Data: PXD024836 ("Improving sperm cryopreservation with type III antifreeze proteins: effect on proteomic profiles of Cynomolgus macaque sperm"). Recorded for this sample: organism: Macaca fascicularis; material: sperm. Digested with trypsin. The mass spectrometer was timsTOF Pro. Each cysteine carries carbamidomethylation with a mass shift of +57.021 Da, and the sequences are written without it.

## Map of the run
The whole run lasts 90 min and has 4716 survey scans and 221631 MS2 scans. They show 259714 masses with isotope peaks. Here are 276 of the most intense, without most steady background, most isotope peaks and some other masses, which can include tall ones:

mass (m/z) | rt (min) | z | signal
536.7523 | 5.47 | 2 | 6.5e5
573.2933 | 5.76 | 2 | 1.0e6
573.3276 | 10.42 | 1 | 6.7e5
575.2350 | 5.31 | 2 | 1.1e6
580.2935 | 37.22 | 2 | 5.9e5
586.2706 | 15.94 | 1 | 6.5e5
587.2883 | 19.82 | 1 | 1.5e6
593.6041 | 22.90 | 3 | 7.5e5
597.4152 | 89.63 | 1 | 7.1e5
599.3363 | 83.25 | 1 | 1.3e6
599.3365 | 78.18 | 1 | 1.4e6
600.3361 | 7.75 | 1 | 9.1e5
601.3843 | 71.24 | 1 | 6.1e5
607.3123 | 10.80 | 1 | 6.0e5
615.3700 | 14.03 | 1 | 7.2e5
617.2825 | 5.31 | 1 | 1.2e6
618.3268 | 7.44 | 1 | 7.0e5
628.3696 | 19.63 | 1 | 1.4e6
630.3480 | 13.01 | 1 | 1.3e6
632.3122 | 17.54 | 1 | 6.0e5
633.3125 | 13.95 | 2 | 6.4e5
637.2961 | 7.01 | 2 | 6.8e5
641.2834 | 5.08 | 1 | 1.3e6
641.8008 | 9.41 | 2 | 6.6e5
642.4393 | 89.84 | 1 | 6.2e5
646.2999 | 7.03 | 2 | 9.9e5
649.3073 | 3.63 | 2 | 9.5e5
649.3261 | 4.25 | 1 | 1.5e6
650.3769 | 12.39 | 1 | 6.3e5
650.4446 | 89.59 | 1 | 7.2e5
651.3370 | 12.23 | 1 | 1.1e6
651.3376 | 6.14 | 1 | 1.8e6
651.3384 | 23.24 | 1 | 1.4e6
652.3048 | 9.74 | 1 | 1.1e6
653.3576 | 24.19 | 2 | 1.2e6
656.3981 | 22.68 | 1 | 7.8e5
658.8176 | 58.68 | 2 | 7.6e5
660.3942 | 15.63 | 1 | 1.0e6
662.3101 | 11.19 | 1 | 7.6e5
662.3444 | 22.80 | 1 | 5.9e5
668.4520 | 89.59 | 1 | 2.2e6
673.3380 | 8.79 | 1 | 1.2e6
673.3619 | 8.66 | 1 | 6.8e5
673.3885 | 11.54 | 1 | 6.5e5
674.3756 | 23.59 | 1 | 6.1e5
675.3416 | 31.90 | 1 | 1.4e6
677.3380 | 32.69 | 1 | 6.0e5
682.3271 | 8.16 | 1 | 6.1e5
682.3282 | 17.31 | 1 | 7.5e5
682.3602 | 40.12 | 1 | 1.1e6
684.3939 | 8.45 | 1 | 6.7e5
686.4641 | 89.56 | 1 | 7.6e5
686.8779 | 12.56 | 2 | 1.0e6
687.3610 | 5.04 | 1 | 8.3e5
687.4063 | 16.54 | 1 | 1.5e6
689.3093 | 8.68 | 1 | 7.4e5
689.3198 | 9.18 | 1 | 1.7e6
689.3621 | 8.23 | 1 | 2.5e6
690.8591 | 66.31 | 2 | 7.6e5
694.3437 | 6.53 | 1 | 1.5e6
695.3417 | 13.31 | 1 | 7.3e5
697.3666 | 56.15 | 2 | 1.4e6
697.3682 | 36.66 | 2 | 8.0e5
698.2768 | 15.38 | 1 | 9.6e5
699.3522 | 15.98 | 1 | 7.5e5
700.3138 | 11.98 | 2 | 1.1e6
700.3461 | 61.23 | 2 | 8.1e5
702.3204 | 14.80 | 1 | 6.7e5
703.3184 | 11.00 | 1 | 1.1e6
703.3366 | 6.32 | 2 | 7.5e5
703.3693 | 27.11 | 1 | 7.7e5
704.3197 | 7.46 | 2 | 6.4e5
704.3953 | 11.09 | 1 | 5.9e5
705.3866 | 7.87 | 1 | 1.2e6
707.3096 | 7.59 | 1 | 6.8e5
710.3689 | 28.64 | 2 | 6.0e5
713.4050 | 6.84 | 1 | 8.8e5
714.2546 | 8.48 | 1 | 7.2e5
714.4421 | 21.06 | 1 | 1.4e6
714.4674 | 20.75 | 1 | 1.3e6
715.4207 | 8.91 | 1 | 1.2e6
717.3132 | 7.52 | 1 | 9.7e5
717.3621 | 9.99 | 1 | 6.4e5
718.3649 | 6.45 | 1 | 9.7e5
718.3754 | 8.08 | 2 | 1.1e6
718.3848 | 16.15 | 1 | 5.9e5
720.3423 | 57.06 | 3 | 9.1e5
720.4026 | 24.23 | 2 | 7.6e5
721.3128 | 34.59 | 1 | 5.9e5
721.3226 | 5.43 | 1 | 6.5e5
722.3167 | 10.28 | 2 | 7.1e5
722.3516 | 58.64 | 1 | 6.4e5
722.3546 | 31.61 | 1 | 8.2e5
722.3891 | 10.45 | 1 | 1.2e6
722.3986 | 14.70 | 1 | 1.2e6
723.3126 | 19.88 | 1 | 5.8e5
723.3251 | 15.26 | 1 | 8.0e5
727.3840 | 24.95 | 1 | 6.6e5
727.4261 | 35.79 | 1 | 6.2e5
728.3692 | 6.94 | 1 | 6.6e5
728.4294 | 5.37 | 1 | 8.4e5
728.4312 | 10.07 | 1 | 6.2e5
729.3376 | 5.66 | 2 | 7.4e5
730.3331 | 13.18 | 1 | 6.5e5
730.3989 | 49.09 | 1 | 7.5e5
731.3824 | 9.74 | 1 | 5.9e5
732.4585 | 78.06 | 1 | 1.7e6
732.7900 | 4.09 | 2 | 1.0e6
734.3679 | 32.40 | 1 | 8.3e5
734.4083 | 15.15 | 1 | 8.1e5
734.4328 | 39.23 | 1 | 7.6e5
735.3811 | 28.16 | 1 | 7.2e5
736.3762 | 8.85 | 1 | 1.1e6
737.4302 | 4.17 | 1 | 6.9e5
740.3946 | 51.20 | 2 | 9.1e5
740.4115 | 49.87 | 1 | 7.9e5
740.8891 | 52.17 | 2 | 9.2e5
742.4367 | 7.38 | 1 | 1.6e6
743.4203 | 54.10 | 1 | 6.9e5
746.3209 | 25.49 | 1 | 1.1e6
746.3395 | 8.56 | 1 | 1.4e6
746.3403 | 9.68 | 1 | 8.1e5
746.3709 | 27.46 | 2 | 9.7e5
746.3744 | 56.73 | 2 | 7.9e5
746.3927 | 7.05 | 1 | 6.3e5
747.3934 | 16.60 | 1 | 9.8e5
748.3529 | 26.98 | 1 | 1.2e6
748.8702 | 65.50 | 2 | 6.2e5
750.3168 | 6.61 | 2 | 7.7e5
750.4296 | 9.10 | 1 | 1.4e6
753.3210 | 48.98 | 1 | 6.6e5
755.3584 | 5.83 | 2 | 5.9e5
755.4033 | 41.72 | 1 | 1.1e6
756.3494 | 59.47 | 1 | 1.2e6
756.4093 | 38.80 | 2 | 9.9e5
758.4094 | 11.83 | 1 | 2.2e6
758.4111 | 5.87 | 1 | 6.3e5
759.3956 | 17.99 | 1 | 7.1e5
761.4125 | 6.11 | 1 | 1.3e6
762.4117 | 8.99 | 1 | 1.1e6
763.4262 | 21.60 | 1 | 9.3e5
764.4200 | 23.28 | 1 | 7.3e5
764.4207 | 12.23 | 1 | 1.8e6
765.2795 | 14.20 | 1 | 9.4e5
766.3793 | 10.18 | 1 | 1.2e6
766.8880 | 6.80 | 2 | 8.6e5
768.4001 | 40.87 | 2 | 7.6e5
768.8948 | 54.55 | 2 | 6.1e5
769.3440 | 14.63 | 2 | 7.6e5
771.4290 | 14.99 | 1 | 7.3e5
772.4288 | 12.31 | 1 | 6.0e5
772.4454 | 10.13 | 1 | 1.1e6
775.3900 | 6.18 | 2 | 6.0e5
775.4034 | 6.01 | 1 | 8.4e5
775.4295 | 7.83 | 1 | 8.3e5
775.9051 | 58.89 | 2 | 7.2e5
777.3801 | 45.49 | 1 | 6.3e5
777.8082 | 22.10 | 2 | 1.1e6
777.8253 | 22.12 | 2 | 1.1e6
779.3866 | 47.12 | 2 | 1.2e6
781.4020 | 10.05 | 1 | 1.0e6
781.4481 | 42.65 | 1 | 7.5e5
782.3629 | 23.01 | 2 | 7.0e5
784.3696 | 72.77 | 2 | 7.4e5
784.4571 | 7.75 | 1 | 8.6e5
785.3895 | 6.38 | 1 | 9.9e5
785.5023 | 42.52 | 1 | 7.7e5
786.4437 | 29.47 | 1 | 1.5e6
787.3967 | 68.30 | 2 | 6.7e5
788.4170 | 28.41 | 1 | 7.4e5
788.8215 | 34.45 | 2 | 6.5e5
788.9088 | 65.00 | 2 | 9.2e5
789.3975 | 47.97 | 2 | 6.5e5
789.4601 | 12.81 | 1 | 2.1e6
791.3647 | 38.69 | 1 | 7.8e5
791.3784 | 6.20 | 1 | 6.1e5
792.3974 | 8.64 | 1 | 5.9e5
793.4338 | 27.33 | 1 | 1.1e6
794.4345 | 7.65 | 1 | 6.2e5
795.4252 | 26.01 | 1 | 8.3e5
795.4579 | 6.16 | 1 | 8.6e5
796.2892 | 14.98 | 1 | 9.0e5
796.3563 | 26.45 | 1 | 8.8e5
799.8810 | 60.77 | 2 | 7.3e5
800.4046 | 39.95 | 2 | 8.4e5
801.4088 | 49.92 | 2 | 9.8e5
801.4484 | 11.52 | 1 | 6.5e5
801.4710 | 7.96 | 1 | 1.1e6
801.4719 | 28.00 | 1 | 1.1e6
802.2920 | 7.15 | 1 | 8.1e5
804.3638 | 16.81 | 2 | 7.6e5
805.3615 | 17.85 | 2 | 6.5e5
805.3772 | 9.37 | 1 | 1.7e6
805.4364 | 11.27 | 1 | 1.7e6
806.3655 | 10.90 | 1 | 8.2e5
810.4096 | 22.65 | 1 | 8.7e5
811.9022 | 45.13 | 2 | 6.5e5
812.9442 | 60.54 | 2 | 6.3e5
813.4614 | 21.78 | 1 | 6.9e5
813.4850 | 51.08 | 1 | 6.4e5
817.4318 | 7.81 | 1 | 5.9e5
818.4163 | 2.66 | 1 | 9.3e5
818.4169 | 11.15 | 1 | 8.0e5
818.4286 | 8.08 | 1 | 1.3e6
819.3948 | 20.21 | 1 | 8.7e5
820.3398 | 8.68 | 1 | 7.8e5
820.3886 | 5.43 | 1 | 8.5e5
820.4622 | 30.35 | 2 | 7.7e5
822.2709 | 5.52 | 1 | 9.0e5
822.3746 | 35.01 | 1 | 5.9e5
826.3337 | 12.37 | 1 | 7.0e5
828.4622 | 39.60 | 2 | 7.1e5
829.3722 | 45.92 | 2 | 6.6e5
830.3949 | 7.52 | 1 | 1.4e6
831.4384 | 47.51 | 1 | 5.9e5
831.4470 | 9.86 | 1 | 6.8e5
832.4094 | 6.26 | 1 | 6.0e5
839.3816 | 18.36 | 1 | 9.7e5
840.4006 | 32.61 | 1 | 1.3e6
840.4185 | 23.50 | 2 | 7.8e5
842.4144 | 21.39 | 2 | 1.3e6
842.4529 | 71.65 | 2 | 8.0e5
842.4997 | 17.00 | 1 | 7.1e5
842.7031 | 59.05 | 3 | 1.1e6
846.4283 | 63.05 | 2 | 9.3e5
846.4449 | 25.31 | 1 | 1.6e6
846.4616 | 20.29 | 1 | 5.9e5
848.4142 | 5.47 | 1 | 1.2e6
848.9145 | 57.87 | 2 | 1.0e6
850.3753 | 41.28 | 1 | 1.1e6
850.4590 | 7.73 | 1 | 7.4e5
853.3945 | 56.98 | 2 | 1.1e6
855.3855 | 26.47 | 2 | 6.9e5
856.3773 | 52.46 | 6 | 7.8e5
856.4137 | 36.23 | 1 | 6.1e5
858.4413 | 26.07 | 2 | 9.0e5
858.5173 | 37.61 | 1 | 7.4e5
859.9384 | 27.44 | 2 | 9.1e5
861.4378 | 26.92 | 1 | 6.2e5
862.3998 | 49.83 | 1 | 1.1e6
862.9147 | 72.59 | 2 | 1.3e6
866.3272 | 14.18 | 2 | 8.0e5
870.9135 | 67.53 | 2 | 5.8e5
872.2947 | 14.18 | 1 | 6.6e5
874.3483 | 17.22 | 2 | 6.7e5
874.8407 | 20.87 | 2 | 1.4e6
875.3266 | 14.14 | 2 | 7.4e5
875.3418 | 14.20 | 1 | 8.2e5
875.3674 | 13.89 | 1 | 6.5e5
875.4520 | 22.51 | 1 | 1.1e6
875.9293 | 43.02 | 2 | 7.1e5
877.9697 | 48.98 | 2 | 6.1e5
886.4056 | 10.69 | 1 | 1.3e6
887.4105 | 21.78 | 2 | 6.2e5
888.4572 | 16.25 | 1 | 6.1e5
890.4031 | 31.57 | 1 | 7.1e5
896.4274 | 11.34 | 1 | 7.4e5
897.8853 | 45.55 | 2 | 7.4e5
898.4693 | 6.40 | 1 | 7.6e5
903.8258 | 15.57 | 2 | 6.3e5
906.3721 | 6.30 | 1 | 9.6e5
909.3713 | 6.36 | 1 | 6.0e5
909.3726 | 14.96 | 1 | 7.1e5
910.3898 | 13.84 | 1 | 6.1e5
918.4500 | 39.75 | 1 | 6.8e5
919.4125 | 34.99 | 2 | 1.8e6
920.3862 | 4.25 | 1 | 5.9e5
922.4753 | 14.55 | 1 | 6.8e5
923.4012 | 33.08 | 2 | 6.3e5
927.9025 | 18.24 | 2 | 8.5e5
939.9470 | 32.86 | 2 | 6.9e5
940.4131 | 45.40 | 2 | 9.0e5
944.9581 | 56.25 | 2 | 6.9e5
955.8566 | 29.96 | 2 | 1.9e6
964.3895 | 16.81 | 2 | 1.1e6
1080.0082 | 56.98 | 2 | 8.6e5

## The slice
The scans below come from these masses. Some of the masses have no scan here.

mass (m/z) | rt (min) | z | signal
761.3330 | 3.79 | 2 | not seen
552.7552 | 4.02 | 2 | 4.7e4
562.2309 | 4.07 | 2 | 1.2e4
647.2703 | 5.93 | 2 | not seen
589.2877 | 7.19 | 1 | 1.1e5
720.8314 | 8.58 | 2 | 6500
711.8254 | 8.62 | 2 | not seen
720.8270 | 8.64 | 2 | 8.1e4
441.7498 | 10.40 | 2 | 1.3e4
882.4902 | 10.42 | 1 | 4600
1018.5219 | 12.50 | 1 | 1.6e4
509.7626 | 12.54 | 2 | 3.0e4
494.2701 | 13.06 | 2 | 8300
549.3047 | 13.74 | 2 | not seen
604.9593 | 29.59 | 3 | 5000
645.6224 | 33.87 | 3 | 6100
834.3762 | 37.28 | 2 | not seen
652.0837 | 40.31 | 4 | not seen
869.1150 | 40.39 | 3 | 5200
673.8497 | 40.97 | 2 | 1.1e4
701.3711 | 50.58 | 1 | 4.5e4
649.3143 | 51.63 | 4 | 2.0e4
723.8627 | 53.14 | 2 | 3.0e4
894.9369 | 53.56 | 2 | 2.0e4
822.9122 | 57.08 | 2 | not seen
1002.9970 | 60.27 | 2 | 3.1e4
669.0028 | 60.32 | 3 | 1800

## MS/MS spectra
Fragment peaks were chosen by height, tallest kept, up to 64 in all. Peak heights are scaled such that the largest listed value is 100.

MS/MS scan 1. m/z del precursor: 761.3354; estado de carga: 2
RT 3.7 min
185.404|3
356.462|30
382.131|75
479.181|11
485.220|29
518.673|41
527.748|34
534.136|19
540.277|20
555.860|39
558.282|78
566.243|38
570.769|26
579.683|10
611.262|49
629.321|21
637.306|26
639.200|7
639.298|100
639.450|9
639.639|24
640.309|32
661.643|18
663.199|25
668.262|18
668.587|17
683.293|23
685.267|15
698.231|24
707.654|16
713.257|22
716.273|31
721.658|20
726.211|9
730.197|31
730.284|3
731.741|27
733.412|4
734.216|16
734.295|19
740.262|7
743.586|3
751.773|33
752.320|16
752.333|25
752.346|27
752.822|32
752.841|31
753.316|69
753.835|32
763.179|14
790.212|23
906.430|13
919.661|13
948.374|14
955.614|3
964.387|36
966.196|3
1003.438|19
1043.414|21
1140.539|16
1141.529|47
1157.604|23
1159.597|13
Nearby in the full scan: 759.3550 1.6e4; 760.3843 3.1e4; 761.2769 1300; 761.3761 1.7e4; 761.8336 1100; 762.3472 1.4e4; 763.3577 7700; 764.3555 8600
Annotated peaks:
- y5, 558.282
- y6, 629.321
- y8, 906.430
- y10, 1140.539
- y10^2, 570.769
- y11^2, 639.298
- b3, 382.131
- b4, 479.181
- b6, 730.284
- b8, 964.387
- y5-H2O, 540.277
- b6-NH3, 713.257
- b9-H2O, 1043.414
- prec-H2O^2, 752.333
- prec-NH3^2, 752.822
- prec-H2O^2+i, 752.841
Peptide call: EDHPHNYAPANEK
Estimated confidence: confident

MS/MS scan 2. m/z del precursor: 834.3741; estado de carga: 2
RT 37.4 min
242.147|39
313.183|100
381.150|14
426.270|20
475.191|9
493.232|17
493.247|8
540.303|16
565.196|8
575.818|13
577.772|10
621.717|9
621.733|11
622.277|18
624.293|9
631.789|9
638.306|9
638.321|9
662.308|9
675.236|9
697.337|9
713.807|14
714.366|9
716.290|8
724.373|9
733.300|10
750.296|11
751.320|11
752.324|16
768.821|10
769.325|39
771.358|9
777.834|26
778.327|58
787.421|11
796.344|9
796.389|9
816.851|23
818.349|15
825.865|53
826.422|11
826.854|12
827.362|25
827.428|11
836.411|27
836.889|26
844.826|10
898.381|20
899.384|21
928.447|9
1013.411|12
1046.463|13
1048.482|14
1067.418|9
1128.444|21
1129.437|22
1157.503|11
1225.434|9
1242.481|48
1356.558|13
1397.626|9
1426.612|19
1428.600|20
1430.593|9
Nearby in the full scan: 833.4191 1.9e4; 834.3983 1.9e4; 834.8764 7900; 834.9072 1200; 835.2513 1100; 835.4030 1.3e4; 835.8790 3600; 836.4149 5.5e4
Annotated peaks:
- y4, 493.247
- y5, 622.277
- y6, 751.320
- y7, 898.381
- y8, 1013.411
- y9, 1128.444
- y10, 1242.481
- y10^2, 621.733
- y12, 1426.612
- y12^2, 713.807
- y13^2, 777.834
- b2, 242.147
- b3, 313.183
- b4, 426.270
- b5, 540.303
- b9, 1046.463
- y6-H2O, 733.300
- y10-NH3, 1225.434
- y13-H2O^2, 768.821
- y13-NH3^2, 769.325
- b6-NH3, 638.321
- b10-H2O, 1157.503
- prec-NH3^2, 825.865
- y7+i, 899.384
Peptide call: LQALNDDFEEMNTK
Estimated confidence: confident

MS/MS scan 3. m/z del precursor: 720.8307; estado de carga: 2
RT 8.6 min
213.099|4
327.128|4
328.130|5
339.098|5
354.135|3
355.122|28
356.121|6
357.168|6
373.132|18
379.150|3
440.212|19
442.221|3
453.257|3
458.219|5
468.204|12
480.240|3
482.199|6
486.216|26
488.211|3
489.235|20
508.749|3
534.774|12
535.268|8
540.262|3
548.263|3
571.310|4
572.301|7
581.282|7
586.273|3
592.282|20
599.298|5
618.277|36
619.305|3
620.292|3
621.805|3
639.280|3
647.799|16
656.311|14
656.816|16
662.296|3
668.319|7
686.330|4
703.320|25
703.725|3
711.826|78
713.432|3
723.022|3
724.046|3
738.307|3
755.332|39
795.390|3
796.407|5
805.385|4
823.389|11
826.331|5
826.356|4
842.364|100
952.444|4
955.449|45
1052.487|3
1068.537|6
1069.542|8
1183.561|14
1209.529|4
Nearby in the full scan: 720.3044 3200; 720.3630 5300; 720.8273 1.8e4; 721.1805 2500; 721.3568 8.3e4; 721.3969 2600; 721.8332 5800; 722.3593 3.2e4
Annotated peaks:
- y4, 489.235
- y5, 618.277
- y6, 755.332
- y7, 842.364
- y8, 955.449
- y9, 1068.537
- y9^2, 534.774
- y10, 1183.561
- y10^2, 592.282
- y11^2, 656.311
- b3, 373.132
- b4, 486.216
- b5, 599.298
- b6, 686.330
- b7, 823.389
- b10, 1209.529
- y6-NH3, 738.307
- y11-NH3^2, 647.799
- b3-H2O, 355.122
- b4-H2O, 468.204
- b5-H2O, 581.282
- b6-H2O, 668.319
- b7-H2O, 805.385
- a4, 458.219
- a7, 795.390
- prec-H2O^2, 711.826
- int SHE, 354.135
- y11^2+i, 656.816
- y9+i, 1069.542
Peptide call: EQDLLSHEQEGR
Estimated confidence: confident

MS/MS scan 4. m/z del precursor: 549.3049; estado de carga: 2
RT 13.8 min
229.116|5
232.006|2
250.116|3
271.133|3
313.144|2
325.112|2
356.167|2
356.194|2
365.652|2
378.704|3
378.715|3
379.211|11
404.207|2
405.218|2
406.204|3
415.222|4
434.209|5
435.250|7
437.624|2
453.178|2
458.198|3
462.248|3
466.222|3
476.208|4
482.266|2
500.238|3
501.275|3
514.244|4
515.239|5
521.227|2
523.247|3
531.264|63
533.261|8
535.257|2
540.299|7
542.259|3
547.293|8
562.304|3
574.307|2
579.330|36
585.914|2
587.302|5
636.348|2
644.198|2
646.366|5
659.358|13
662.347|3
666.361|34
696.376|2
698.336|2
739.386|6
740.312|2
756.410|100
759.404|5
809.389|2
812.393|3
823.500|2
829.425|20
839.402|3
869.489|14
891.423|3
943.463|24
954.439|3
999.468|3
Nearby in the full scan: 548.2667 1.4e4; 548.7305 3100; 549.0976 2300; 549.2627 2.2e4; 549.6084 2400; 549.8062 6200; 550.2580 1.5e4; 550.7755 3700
Annotated peaks:
- y3, 434.209
- y4, 531.264
- y5, 659.358
- y6, 756.410
- y6^2, 378.704
- y7, 869.489
- y7^2, 435.250
- b2, 229.116
- b8^2, 462.248
- y4-NH3, 514.244
- y6-NH3, 739.386
- prec-H2O^2, 540.299
Peptide call: EVLPKPQMR
Estimated confidence: confident

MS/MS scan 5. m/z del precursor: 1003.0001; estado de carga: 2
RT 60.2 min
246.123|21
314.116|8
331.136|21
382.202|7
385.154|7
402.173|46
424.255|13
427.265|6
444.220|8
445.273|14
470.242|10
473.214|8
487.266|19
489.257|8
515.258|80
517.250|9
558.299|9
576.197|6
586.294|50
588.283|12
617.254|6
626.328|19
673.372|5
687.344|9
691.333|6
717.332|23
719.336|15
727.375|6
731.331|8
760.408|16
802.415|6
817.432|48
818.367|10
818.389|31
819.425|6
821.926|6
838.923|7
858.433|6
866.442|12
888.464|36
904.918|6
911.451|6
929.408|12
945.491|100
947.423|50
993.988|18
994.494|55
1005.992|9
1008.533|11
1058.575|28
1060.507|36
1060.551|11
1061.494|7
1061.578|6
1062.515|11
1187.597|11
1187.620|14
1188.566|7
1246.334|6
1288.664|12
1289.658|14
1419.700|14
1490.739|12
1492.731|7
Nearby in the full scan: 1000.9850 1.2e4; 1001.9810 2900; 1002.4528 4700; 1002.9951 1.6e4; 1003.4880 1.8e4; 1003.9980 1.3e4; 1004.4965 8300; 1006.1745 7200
Annotated peaks:
- y4, 445.273
- y6, 673.372
- y7, 760.408
- y8, 817.432
- y9, 888.464
- y10, 945.491
- y11, 1058.575
- y12, 1187.620
- y13, 1288.664
- y14, 1419.700
- y15, 1490.739
- y16^2, 802.415
- y18^2, 866.442
- b3, 331.136
- b4, 402.173
- b5, 515.258
- b6, 586.294
- b7, 717.332
- b8, 818.389
- b9, 947.423
- b10, 1060.507
- b12, 1188.566
- y4-H2O, 427.265
- b9-H2O, 929.408
- a2, 246.123
- a5, 487.266
- a6, 558.299
- prec-H2O^2, 993.988
- prec-NH3^2, 994.494
- y13+i, 1289.658
Peptide call: CIGAIAMTELGAGSDLQGIK
Estimated confidence: confident

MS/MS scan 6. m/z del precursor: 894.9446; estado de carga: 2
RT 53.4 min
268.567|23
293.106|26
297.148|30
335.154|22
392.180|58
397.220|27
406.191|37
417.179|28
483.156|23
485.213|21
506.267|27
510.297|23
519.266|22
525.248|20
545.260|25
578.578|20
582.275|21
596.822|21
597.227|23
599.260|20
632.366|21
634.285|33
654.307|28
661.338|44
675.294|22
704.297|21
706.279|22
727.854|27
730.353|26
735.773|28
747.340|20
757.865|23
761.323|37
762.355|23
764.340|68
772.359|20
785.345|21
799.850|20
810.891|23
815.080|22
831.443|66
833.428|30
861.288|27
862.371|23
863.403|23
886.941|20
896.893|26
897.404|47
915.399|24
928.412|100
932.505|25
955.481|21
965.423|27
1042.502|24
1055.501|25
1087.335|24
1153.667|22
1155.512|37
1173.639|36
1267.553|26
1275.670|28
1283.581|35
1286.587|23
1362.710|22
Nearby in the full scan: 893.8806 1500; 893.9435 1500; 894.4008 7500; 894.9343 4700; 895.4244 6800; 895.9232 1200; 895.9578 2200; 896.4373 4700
Annotated peaks: none made
Peptide call: not identified

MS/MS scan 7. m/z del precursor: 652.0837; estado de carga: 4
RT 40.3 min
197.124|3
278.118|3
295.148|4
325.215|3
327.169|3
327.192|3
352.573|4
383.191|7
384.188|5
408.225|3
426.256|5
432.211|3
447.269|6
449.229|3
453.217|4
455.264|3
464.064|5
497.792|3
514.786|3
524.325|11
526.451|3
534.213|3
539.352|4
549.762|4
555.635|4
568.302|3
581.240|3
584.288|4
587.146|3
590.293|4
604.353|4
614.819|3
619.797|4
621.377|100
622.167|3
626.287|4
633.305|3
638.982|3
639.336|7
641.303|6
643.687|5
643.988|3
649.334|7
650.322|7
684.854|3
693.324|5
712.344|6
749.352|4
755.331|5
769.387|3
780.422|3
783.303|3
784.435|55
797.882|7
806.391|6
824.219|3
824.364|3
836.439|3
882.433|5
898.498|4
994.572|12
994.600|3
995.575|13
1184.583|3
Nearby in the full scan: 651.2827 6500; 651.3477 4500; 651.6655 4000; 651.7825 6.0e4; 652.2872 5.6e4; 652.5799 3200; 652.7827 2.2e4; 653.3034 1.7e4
Annotated peaks:
- y4, 524.325
- y5, 621.377
- y6, 784.435
- y8, 994.572
- y8^2, 497.792
- b12^2, 649.334
- b13^2, 684.854
- b15^2, 806.391
- y2-NH3, 295.148
- y3-NH3, 408.225
- y5-NH3, 604.353
- b7-H2O, 712.344
- b15-NH3^2, 797.882
- int PVIH, 447.269
- y8+i, 995.575
Peptide call: LSEGETIKPVENAENPIYPVIHR
Estimated confidence: probable

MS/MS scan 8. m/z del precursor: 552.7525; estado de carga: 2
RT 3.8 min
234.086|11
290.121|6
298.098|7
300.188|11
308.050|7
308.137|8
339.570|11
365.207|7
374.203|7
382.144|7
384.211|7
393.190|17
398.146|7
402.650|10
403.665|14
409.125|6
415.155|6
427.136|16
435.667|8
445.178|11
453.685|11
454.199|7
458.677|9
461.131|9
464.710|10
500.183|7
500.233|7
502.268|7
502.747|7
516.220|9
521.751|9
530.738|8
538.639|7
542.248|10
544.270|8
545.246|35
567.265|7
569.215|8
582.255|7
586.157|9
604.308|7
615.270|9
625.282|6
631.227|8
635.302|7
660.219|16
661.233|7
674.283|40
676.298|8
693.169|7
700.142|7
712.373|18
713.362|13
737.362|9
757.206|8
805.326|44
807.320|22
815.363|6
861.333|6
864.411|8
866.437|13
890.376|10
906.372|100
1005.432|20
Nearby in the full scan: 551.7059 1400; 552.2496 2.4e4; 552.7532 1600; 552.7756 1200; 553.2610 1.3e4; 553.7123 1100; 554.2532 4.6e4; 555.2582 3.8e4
Annotated peaks:
- y4, 545.246
- y5, 674.283
- y6, 805.326
- y7, 906.372
- y7^2, 453.685
- y8, 1005.432
- b3, 300.188
- y7-NH3^2, 445.178
- b5-H2O, 542.248
- int MEH, 398.146
- int EHC-H2O, 409.125
- int EHC, 427.136
Peptide call: VVTMEHCTK
Estimated confidence: confident

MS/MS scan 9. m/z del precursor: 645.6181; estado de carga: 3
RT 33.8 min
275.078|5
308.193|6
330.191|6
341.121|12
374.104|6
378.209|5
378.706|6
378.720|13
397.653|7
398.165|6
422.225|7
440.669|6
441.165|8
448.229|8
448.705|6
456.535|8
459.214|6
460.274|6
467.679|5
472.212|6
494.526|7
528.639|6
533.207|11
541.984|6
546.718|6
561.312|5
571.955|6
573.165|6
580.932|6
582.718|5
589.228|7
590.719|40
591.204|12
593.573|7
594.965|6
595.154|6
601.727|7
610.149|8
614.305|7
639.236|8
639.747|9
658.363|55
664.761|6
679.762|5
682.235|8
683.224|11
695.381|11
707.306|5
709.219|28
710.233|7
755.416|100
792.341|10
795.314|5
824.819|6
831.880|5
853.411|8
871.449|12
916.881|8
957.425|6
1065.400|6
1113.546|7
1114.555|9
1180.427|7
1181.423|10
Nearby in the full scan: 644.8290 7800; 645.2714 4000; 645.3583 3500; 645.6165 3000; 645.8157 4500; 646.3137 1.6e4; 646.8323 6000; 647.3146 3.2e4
Annotated peaks:
- y3, 448.229
- y4, 561.312
- y5, 658.363
- y6, 755.416
- y6^2, 378.209
- y9, 1113.546
- b2, 275.078
- b5, 709.219
- b8, 1065.400
- b8^2, 533.207
- b9, 1180.427
- b9^2, 590.719
- y7-NH3, 853.411
- int PPL, 308.193
- int IGWD, 472.212
- y9+i, 1114.555
- b9+i, 1181.423
Peptide call: NCHCHIGWDPPLCLR
Estimated confidence: confident

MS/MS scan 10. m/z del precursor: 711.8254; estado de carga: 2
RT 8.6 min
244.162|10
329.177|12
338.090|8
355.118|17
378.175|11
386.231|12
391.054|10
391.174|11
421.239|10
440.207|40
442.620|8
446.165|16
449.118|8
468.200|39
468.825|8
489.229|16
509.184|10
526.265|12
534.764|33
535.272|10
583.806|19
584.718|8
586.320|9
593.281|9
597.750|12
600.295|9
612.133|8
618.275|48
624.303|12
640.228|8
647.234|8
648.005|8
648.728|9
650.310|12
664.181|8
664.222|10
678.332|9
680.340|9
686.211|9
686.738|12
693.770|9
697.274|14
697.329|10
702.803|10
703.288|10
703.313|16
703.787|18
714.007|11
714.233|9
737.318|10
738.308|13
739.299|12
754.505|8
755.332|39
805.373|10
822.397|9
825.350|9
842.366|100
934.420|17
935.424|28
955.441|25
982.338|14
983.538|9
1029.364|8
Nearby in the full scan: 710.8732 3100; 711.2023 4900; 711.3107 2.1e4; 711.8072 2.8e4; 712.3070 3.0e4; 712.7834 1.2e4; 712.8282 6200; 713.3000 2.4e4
Against scan 3, this peptide measures about 18.01 Da lighter. Recurring here: scan 3's y4, y5, y6, y7, y8 and y9^2. Shifted by that mass: scan 3's b3 to 355.118, b4 to 468.200, b7 to 805.373.
Annotated peaks:
- y4, 489.229
- y5, 618.275
- y6, 755.332
- y6^2, 378.175
- y7, 842.366
- y8, 955.441
- y9^2, 534.764
- b3, 355.118
- b4, 468.200
- b7, 805.373
- b8, 934.420
- y6-H2O, 737.318
- y6-NH3, 738.308
- y7-NH3, 825.350
- y9-NH3^2, 526.265
- b3-NH3, 338.090
- b6-H2O, 650.310
- a4, 440.207
- prec-NH3^2, 703.313
Peptide call: [Glu->pyro-Glu]-EQDLLSHEQEGR
Estimated confidence: likely

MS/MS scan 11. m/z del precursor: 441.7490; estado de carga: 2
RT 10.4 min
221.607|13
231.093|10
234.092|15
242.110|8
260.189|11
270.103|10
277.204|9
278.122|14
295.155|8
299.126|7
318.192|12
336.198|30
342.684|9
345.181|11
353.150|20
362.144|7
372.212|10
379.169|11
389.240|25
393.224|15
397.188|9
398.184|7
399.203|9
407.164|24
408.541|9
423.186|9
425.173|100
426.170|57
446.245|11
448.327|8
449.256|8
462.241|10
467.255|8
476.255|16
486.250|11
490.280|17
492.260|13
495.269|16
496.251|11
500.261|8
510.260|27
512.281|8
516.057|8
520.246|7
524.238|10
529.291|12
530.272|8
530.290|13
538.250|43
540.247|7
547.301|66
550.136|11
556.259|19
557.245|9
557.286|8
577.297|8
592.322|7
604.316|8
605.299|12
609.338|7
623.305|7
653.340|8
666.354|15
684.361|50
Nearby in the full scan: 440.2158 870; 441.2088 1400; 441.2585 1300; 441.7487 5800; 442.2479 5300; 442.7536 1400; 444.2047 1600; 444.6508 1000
Annotated peaks:
- y2, 260.189
- y3, 389.240
- y4, 490.280
- y5, 547.301
- y6, 684.361
- y6^2, 342.684
- b3, 336.198
- b4, 393.224
- b6, 623.305
- y3-NH3, 372.212
- y5-H2O, 529.291
- y5-NH3, 530.272
- y6-H2O, 666.354
- b3-H2O, 318.192
- b5-H2O, 476.255
- b6-H2O, 605.299
- int HGTE, 425.173
Peptide call: VVHGTELK
Estimated confidence: confident

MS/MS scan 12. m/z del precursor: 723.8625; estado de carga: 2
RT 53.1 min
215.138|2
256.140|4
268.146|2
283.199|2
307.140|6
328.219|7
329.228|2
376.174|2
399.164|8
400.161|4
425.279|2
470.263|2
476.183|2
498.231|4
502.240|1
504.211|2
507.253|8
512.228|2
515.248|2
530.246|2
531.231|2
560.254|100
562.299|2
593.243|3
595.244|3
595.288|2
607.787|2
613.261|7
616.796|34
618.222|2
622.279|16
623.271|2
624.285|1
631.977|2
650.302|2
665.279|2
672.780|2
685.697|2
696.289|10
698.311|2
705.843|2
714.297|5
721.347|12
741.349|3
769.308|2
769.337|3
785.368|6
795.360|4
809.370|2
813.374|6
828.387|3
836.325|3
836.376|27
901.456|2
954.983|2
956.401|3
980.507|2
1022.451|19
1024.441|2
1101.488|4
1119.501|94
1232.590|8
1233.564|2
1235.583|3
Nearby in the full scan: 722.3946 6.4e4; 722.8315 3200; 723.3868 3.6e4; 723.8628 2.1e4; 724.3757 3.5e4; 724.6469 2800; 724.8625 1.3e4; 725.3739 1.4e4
Annotated peaks:
- y2, 307.140
- y4, 507.253
- y5, 622.279
- y6, 721.347
- y7, 836.376
- y8, 1022.451
- y9, 1119.501
- y9^2, 560.254
- y10, 1232.590
- y10^2, 616.796
- b2, 215.138
- b3, 328.219
- y9-H2O, 1101.488
- y10-H2O^2, 607.787
- int PWD, 399.164
- int PWDV, 498.231
- int PWDVDT, 714.297
Peptide call: TIIPWDVDTVCK
Estimated confidence: confident

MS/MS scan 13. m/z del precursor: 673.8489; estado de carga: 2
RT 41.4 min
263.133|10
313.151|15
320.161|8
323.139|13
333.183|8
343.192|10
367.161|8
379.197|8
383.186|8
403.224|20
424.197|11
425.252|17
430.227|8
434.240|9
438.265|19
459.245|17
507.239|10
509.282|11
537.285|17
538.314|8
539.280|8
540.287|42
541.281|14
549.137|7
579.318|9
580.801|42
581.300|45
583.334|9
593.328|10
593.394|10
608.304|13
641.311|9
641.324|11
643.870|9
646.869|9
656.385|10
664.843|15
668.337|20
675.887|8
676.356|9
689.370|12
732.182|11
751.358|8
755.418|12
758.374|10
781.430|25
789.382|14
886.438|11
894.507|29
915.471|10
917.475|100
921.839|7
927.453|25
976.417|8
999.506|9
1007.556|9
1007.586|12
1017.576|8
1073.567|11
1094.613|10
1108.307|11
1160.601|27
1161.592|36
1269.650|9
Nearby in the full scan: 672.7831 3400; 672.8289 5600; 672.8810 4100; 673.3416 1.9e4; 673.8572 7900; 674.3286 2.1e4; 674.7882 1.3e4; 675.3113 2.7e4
Annotated peaks:
- y3, 403.224
- y4, 540.287
- y5, 641.324
- y7, 917.475
- y7^2, 459.245
- y9, 1073.567
- y9^2, 537.285
- y10, 1160.601
- y10^2, 580.801
- b5, 430.227
- y8-NH3, 999.506
- b4-H2O, 313.151
- prec-H2O^2, 664.843
- int GVY, 320.161
- int VSGV, 343.192
- y10^2+i, 581.300
Peptide call: SVSGVYLTHQQK
Estimated confidence: confident

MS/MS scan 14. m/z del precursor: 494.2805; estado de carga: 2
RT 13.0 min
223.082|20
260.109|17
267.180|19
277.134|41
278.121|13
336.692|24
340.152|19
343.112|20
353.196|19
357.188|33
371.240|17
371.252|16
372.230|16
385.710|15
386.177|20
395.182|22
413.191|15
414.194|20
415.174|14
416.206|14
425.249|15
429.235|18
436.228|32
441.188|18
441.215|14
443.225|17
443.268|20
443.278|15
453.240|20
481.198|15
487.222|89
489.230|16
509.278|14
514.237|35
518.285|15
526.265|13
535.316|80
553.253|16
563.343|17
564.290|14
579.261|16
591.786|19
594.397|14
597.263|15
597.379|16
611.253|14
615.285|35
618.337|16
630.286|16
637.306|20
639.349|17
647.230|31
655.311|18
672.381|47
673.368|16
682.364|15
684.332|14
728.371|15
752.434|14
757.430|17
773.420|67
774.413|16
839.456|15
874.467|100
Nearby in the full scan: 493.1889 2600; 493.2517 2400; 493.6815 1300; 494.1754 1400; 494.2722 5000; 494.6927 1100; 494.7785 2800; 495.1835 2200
Annotated peaks:
- y4, 535.316
- y5, 672.381
- y5^2, 336.692
- y6, 773.420
- y7, 874.467
- b4, 453.240
- int THF, 386.177
- int HFQ, 413.191
- int TTHF, 487.222
- int THFQ, 514.237
Peptide call: ITTHFQLK
Estimated confidence: confident

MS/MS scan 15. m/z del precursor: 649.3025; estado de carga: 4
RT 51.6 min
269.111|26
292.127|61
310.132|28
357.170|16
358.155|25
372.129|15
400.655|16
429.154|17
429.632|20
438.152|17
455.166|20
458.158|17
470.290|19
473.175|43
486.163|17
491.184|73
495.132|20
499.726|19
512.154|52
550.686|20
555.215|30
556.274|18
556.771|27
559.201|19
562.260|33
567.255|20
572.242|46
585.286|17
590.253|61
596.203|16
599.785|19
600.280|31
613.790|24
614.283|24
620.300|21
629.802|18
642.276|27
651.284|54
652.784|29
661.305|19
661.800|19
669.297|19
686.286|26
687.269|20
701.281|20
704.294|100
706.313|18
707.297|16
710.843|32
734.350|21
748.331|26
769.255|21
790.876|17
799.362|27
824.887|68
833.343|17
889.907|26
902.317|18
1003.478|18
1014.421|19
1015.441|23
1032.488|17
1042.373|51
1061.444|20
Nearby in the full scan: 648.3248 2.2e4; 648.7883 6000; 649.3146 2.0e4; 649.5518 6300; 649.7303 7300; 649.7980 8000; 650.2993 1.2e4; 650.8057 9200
Annotated peaks:
- y2, 310.132
- y6, 748.331
- y8, 1014.421
- y11^2, 661.305
- y12^2, 710.843
- y14^2, 824.887
- b4, 491.184
- b5, 590.253
- b6, 704.294
- b9, 1061.444
- b14^2, 790.876
- y2-H2O, 292.127
- y5-NH3, 600.280
- y9-H2O^2, 567.255
- y11-NH3^2, 652.784
- b3-H2O, 372.129
- b4-H2O, 473.175
- b5-H2O, 572.242
- b6-H2O, 686.286
- b6-NH3, 687.269
- b7-H2O, 799.362
- a5, 562.260
- int NLE, 357.170
- int LED, 358.155
- int HEMG, 455.166
Peptide call: QCTTVNLEDLVVAHHEMGHIQY
Estimated confidence: probable

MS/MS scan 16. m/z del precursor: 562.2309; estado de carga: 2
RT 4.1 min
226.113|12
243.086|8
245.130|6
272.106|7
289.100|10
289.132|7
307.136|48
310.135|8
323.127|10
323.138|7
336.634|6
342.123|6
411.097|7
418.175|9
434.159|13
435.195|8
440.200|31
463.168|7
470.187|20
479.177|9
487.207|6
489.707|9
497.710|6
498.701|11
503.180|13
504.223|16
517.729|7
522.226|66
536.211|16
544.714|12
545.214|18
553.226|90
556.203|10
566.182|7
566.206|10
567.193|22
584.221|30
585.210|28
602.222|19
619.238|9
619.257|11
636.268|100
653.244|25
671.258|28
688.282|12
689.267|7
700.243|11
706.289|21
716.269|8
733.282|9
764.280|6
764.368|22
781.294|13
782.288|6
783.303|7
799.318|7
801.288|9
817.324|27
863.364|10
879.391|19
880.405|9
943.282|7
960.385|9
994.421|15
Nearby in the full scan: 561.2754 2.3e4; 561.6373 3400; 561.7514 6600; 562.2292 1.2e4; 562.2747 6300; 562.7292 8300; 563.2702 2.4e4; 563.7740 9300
Annotated peaks:
- y2, 307.136
- y3, 435.195
- y4, 522.226
- y5, 636.268
- y6, 764.368
- y7, 879.391
- y7^2, 440.200
- y8, 994.421
- y8^2, 497.710
- b6, 689.267
- b7, 817.324
- y2-H2O, 289.132
- y3-NH3, 418.175
- y4-H2O, 504.223
- y5-NH3, 619.257
- b4-H2O, 470.187
- b5-H2O, 584.221
- b5-NH3, 585.210
- b6-H2O, 671.258
- b7-H2O, 799.318
- prec-H2O^2, 553.226
Peptide call: EDDKNSQCK
Estimated confidence: confident

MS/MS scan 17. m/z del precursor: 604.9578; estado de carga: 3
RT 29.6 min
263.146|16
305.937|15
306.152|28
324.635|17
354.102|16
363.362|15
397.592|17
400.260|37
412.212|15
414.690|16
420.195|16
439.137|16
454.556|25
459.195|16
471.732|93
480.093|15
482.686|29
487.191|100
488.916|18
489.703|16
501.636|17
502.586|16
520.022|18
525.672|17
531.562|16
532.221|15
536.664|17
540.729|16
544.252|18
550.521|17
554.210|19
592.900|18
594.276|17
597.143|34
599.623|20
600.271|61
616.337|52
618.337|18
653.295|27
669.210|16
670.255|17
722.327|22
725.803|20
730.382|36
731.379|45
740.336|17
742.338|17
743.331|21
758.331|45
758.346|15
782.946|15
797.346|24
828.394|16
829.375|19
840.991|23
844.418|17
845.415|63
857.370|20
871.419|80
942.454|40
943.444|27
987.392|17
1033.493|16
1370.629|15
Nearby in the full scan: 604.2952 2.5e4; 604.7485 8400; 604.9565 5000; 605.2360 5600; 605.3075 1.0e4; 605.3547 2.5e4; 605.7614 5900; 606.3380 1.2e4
Annotated peaks:
- y3, 400.260
- y5, 616.337
- y6, 730.382
- y7, 845.415
- y8, 942.454
- y8^2, 471.732
- b4, 487.191
- b5, 600.271
- b7, 758.346
- b8, 871.419
- y7-NH3, 828.394
- y7-NH3^2, 414.690
- b7-H2O, 740.336
- a4, 459.195
Peptide call: DSFHITGLPDNSEKPR
Estimated confidence: confident

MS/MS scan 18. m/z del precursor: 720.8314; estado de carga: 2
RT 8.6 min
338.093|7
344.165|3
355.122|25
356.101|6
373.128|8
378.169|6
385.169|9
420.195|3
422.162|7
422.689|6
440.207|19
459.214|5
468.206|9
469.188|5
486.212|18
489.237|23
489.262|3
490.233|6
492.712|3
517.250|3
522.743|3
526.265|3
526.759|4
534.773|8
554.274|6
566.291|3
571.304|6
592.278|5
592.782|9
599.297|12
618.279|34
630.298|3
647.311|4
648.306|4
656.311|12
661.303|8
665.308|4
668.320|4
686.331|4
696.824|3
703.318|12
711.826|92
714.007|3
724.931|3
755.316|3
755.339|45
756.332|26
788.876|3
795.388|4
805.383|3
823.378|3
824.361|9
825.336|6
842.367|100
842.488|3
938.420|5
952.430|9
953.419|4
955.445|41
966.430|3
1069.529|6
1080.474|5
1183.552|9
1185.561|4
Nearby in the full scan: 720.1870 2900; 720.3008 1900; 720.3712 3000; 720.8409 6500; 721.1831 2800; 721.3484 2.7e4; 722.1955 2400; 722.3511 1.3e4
Same precursor as scan 3 and at about the same time. Recurring here: that scan's y5, y6, y7, y8, y9^2, y10, y10^2 and y11^2.
Annotated peaks:
- y4, 489.237
- y5, 618.279
- y6, 755.339
- y6^2, 378.169
- y7, 842.367
- y8, 955.445
- y9^2, 534.773
- y10, 1183.552
- y10^2, 592.278
- y11^2, 656.311
- b3, 373.128
- b4, 486.212
- b5, 599.297
- b6, 686.331
- b7, 823.378
- b8, 952.430
- b9, 1080.474
- y7-H2O, 824.361
- y7-NH3, 825.336
- y8-NH3, 938.420
- y9-NH3^2, 526.265
- y11-H2O^2, 647.311
- b3-H2O, 355.122
- b3-NH3, 356.101
- b4-H2O, 468.206
- b4-NH3, 469.188
- b6-H2O, 668.320
- b7-H2O, 805.383
- a5, 571.304
- a7, 795.388
- prec-H2O^2, 711.826
Peptide call: EQDLLSHEQEGR
Estimated confidence: confident

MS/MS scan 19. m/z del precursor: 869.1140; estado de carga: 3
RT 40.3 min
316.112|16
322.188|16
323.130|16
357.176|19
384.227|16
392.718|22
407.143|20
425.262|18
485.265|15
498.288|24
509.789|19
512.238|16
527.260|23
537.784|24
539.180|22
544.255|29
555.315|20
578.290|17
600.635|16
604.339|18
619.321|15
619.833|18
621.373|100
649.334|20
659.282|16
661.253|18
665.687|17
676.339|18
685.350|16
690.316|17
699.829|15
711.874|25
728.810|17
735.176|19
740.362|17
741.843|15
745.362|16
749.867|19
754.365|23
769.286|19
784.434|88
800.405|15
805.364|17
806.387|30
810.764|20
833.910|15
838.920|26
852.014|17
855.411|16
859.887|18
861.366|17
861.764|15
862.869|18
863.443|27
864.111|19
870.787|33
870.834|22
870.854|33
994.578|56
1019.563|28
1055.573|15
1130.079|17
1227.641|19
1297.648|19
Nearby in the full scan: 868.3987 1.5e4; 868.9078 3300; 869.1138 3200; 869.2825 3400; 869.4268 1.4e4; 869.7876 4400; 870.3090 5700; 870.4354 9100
The same neutral mass as scan 7, in a different charge state and at about the same time. The peaks in common include that scan's b12^2, b15^2, y5, y6 and y8.
Annotated peaks:
- y3, 425.262
- y5, 621.373
- y6, 784.434
- y6^2, 392.718
- y8, 994.578
- y10^2, 619.321
- y12^2, 711.874
- b12, 1297.648
- b12^2, 649.334
- b15^2, 806.387
- y5-NH3, 604.339
- y20-NH3^2, 1130.079
- b13-NH3^2, 676.339
- b14-H2O^2, 740.362
- prec-NH3^3, 863.443
- int EGE, 316.112
Peptide call: LSEGETIKPVENAENPIYPVIHR
Estimated confidence: probable

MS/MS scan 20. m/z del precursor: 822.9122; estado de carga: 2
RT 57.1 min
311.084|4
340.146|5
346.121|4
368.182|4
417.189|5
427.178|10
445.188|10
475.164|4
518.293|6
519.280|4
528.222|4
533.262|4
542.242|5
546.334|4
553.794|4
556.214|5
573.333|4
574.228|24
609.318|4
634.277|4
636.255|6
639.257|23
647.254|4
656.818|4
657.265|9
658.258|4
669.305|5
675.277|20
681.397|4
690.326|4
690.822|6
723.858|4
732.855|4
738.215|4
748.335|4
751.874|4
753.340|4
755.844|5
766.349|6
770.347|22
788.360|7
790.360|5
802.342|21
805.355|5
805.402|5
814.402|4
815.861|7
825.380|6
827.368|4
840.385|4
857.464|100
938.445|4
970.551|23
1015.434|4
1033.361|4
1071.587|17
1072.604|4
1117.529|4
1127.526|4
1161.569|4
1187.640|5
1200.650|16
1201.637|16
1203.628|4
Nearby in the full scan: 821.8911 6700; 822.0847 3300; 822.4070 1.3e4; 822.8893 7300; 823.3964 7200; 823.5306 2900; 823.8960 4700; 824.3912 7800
Annotated peaks:
- y4, 518.293
- y7, 857.464
- y8, 970.551
- y9, 1071.587
- y10, 1200.650
- b3, 346.121
- b4, 445.188
- b5, 574.228
- b6, 675.277
- b7, 788.360
- b10, 1127.526
- b4-H2O, 427.178
- b5-H2O, 556.214
- b6-H2O, 657.265
- b7-H2O, 770.347
- prec-NH3^2, 814.402
Peptide call: ETDVETIPEILETR
Estimated confidence: probable

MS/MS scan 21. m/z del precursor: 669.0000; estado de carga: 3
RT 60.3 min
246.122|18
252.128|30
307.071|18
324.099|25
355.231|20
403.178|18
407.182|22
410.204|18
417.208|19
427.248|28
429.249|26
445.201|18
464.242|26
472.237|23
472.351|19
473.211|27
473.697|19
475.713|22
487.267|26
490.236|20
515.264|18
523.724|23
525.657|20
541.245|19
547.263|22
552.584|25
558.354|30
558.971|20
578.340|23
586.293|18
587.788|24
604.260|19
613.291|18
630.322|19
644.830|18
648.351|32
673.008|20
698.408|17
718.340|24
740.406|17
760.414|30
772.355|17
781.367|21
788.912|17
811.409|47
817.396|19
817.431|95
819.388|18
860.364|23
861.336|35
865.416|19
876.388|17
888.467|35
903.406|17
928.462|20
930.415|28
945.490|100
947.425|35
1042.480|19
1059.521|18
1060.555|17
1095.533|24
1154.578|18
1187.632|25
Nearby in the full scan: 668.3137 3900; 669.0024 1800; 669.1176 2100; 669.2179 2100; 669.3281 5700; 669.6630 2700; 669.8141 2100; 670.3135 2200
The same neutral mass as scan 5, in a different charge state and at about the same time. Recurring here: scan 5's b5, b6, b9, y7, y8, y9, y10 and y12.
Annotated peaks:
- y5, 558.354
- y7, 760.414
- y8, 817.431
- y9, 888.467
- y10, 945.490
- y12, 1187.632
- y13^2, 644.830
- b5, 515.264
- b6, 586.293
- b9, 947.425
- y10-NH3, 928.462
- y10-H2O^2, 464.242
- b10-H2O, 1042.480
- a2, 246.122
- a5, 487.267
- int IGAI, 355.231
Peptide call: CIGAIAMTELGAGSDLQGIK
Estimated confidence: confident

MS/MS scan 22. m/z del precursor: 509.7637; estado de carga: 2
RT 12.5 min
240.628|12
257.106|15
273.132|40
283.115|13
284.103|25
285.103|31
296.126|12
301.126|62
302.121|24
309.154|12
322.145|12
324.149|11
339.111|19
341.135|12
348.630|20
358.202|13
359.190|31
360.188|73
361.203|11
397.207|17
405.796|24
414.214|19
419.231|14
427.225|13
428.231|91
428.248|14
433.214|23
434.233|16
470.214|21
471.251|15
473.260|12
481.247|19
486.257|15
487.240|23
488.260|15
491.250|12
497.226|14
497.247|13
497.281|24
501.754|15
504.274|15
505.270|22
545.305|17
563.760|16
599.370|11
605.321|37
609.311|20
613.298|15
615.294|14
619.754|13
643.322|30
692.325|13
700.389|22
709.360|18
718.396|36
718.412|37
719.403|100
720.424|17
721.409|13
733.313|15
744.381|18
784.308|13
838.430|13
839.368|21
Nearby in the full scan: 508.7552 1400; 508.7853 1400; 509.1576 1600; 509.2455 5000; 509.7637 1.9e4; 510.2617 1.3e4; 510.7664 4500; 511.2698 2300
Annotated peaks:
- y4, 504.274
- y5, 605.321
- y6, 718.412
- y7^2, 428.231
- b2, 301.126
- b3, 414.214
- b5, 643.322
- y3-H2O, 358.202
- y3-NH3, 359.190
- y4-H2O, 486.257
- y4-NH3, 487.240
- y6-H2O, 700.389
- y7-NH3, 838.430
- y7-H2O^2, 419.231
- b2-H2O, 283.115
- b4-H2O, 497.247
- a2, 273.132
- int LTQQ, 471.251
Peptide call: YHLTQQTK
Estimated confidence: confident

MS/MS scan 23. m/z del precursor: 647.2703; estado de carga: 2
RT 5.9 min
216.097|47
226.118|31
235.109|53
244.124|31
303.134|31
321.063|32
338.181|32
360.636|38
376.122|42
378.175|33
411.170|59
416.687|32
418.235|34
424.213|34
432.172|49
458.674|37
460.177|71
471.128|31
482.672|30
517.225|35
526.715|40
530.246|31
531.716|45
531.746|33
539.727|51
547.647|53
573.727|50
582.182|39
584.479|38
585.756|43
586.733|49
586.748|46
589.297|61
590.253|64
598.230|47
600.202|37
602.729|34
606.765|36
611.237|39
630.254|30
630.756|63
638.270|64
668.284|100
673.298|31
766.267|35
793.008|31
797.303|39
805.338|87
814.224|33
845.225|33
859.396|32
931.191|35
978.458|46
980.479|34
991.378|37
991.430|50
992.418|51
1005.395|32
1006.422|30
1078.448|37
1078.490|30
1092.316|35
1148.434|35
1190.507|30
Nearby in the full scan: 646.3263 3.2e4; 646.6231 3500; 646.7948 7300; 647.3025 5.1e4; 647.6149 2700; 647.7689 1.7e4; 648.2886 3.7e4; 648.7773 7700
Annotated peaks:
- y3, 424.213
- y5, 668.284
- y6, 805.338
- y7, 991.430
- y8, 1078.448
- y8^2, 539.727
- y9^2, 590.253
- b2, 216.097
- b3, 303.134
- y2-NH3, 244.124
- prec-H2O^2, 638.270
Peptide call: NTSWHEDYNK
Estimated confidence: confident

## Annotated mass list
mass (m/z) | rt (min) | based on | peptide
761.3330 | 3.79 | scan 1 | EDHPHNYAPANEK
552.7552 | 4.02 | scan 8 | VVTMEHCTK
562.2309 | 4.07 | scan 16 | EDDKNSQCK
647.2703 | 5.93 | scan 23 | NTSWHEDYNK
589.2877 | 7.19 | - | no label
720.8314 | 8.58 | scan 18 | EQDLLSHEQEGR
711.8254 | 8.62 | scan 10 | [Glu->pyro-Glu]-EQDLLSHEQEGR (uncertain)
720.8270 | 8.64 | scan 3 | EQDLLSHEQEGR
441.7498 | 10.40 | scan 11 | VVHGTELK
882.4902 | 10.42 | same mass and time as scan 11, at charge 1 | VVHGTELK
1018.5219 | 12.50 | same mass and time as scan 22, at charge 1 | YHLTQQTK
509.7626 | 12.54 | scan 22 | YHLTQQTK
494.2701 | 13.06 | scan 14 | ITTHFQLK
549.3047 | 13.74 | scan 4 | EVLPKPQMR
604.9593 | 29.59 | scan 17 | DSFHITGLPDNSEKPR
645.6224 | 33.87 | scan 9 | NCHCHIGWDPPLCLR
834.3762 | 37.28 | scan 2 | LQALNDDFEEMNTK
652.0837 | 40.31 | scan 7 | LSEGETIKPVENAENPIYPVIHR
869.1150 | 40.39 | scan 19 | LSEGETIKPVENAENPIYPVIHR
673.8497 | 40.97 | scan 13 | SVSGVYLTHQQK
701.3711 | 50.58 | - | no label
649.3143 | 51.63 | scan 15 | QCTTVNLEDLVVAHHEMGHIQY
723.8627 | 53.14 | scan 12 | TIIPWDVDTVCK
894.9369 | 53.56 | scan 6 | no label
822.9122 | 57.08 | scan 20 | ETDVETIPEILETR
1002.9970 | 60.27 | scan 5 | CIGAIAMTELGAGSDLQGIK
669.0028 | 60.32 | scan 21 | CIGAIAMTELGAGSDLQGIK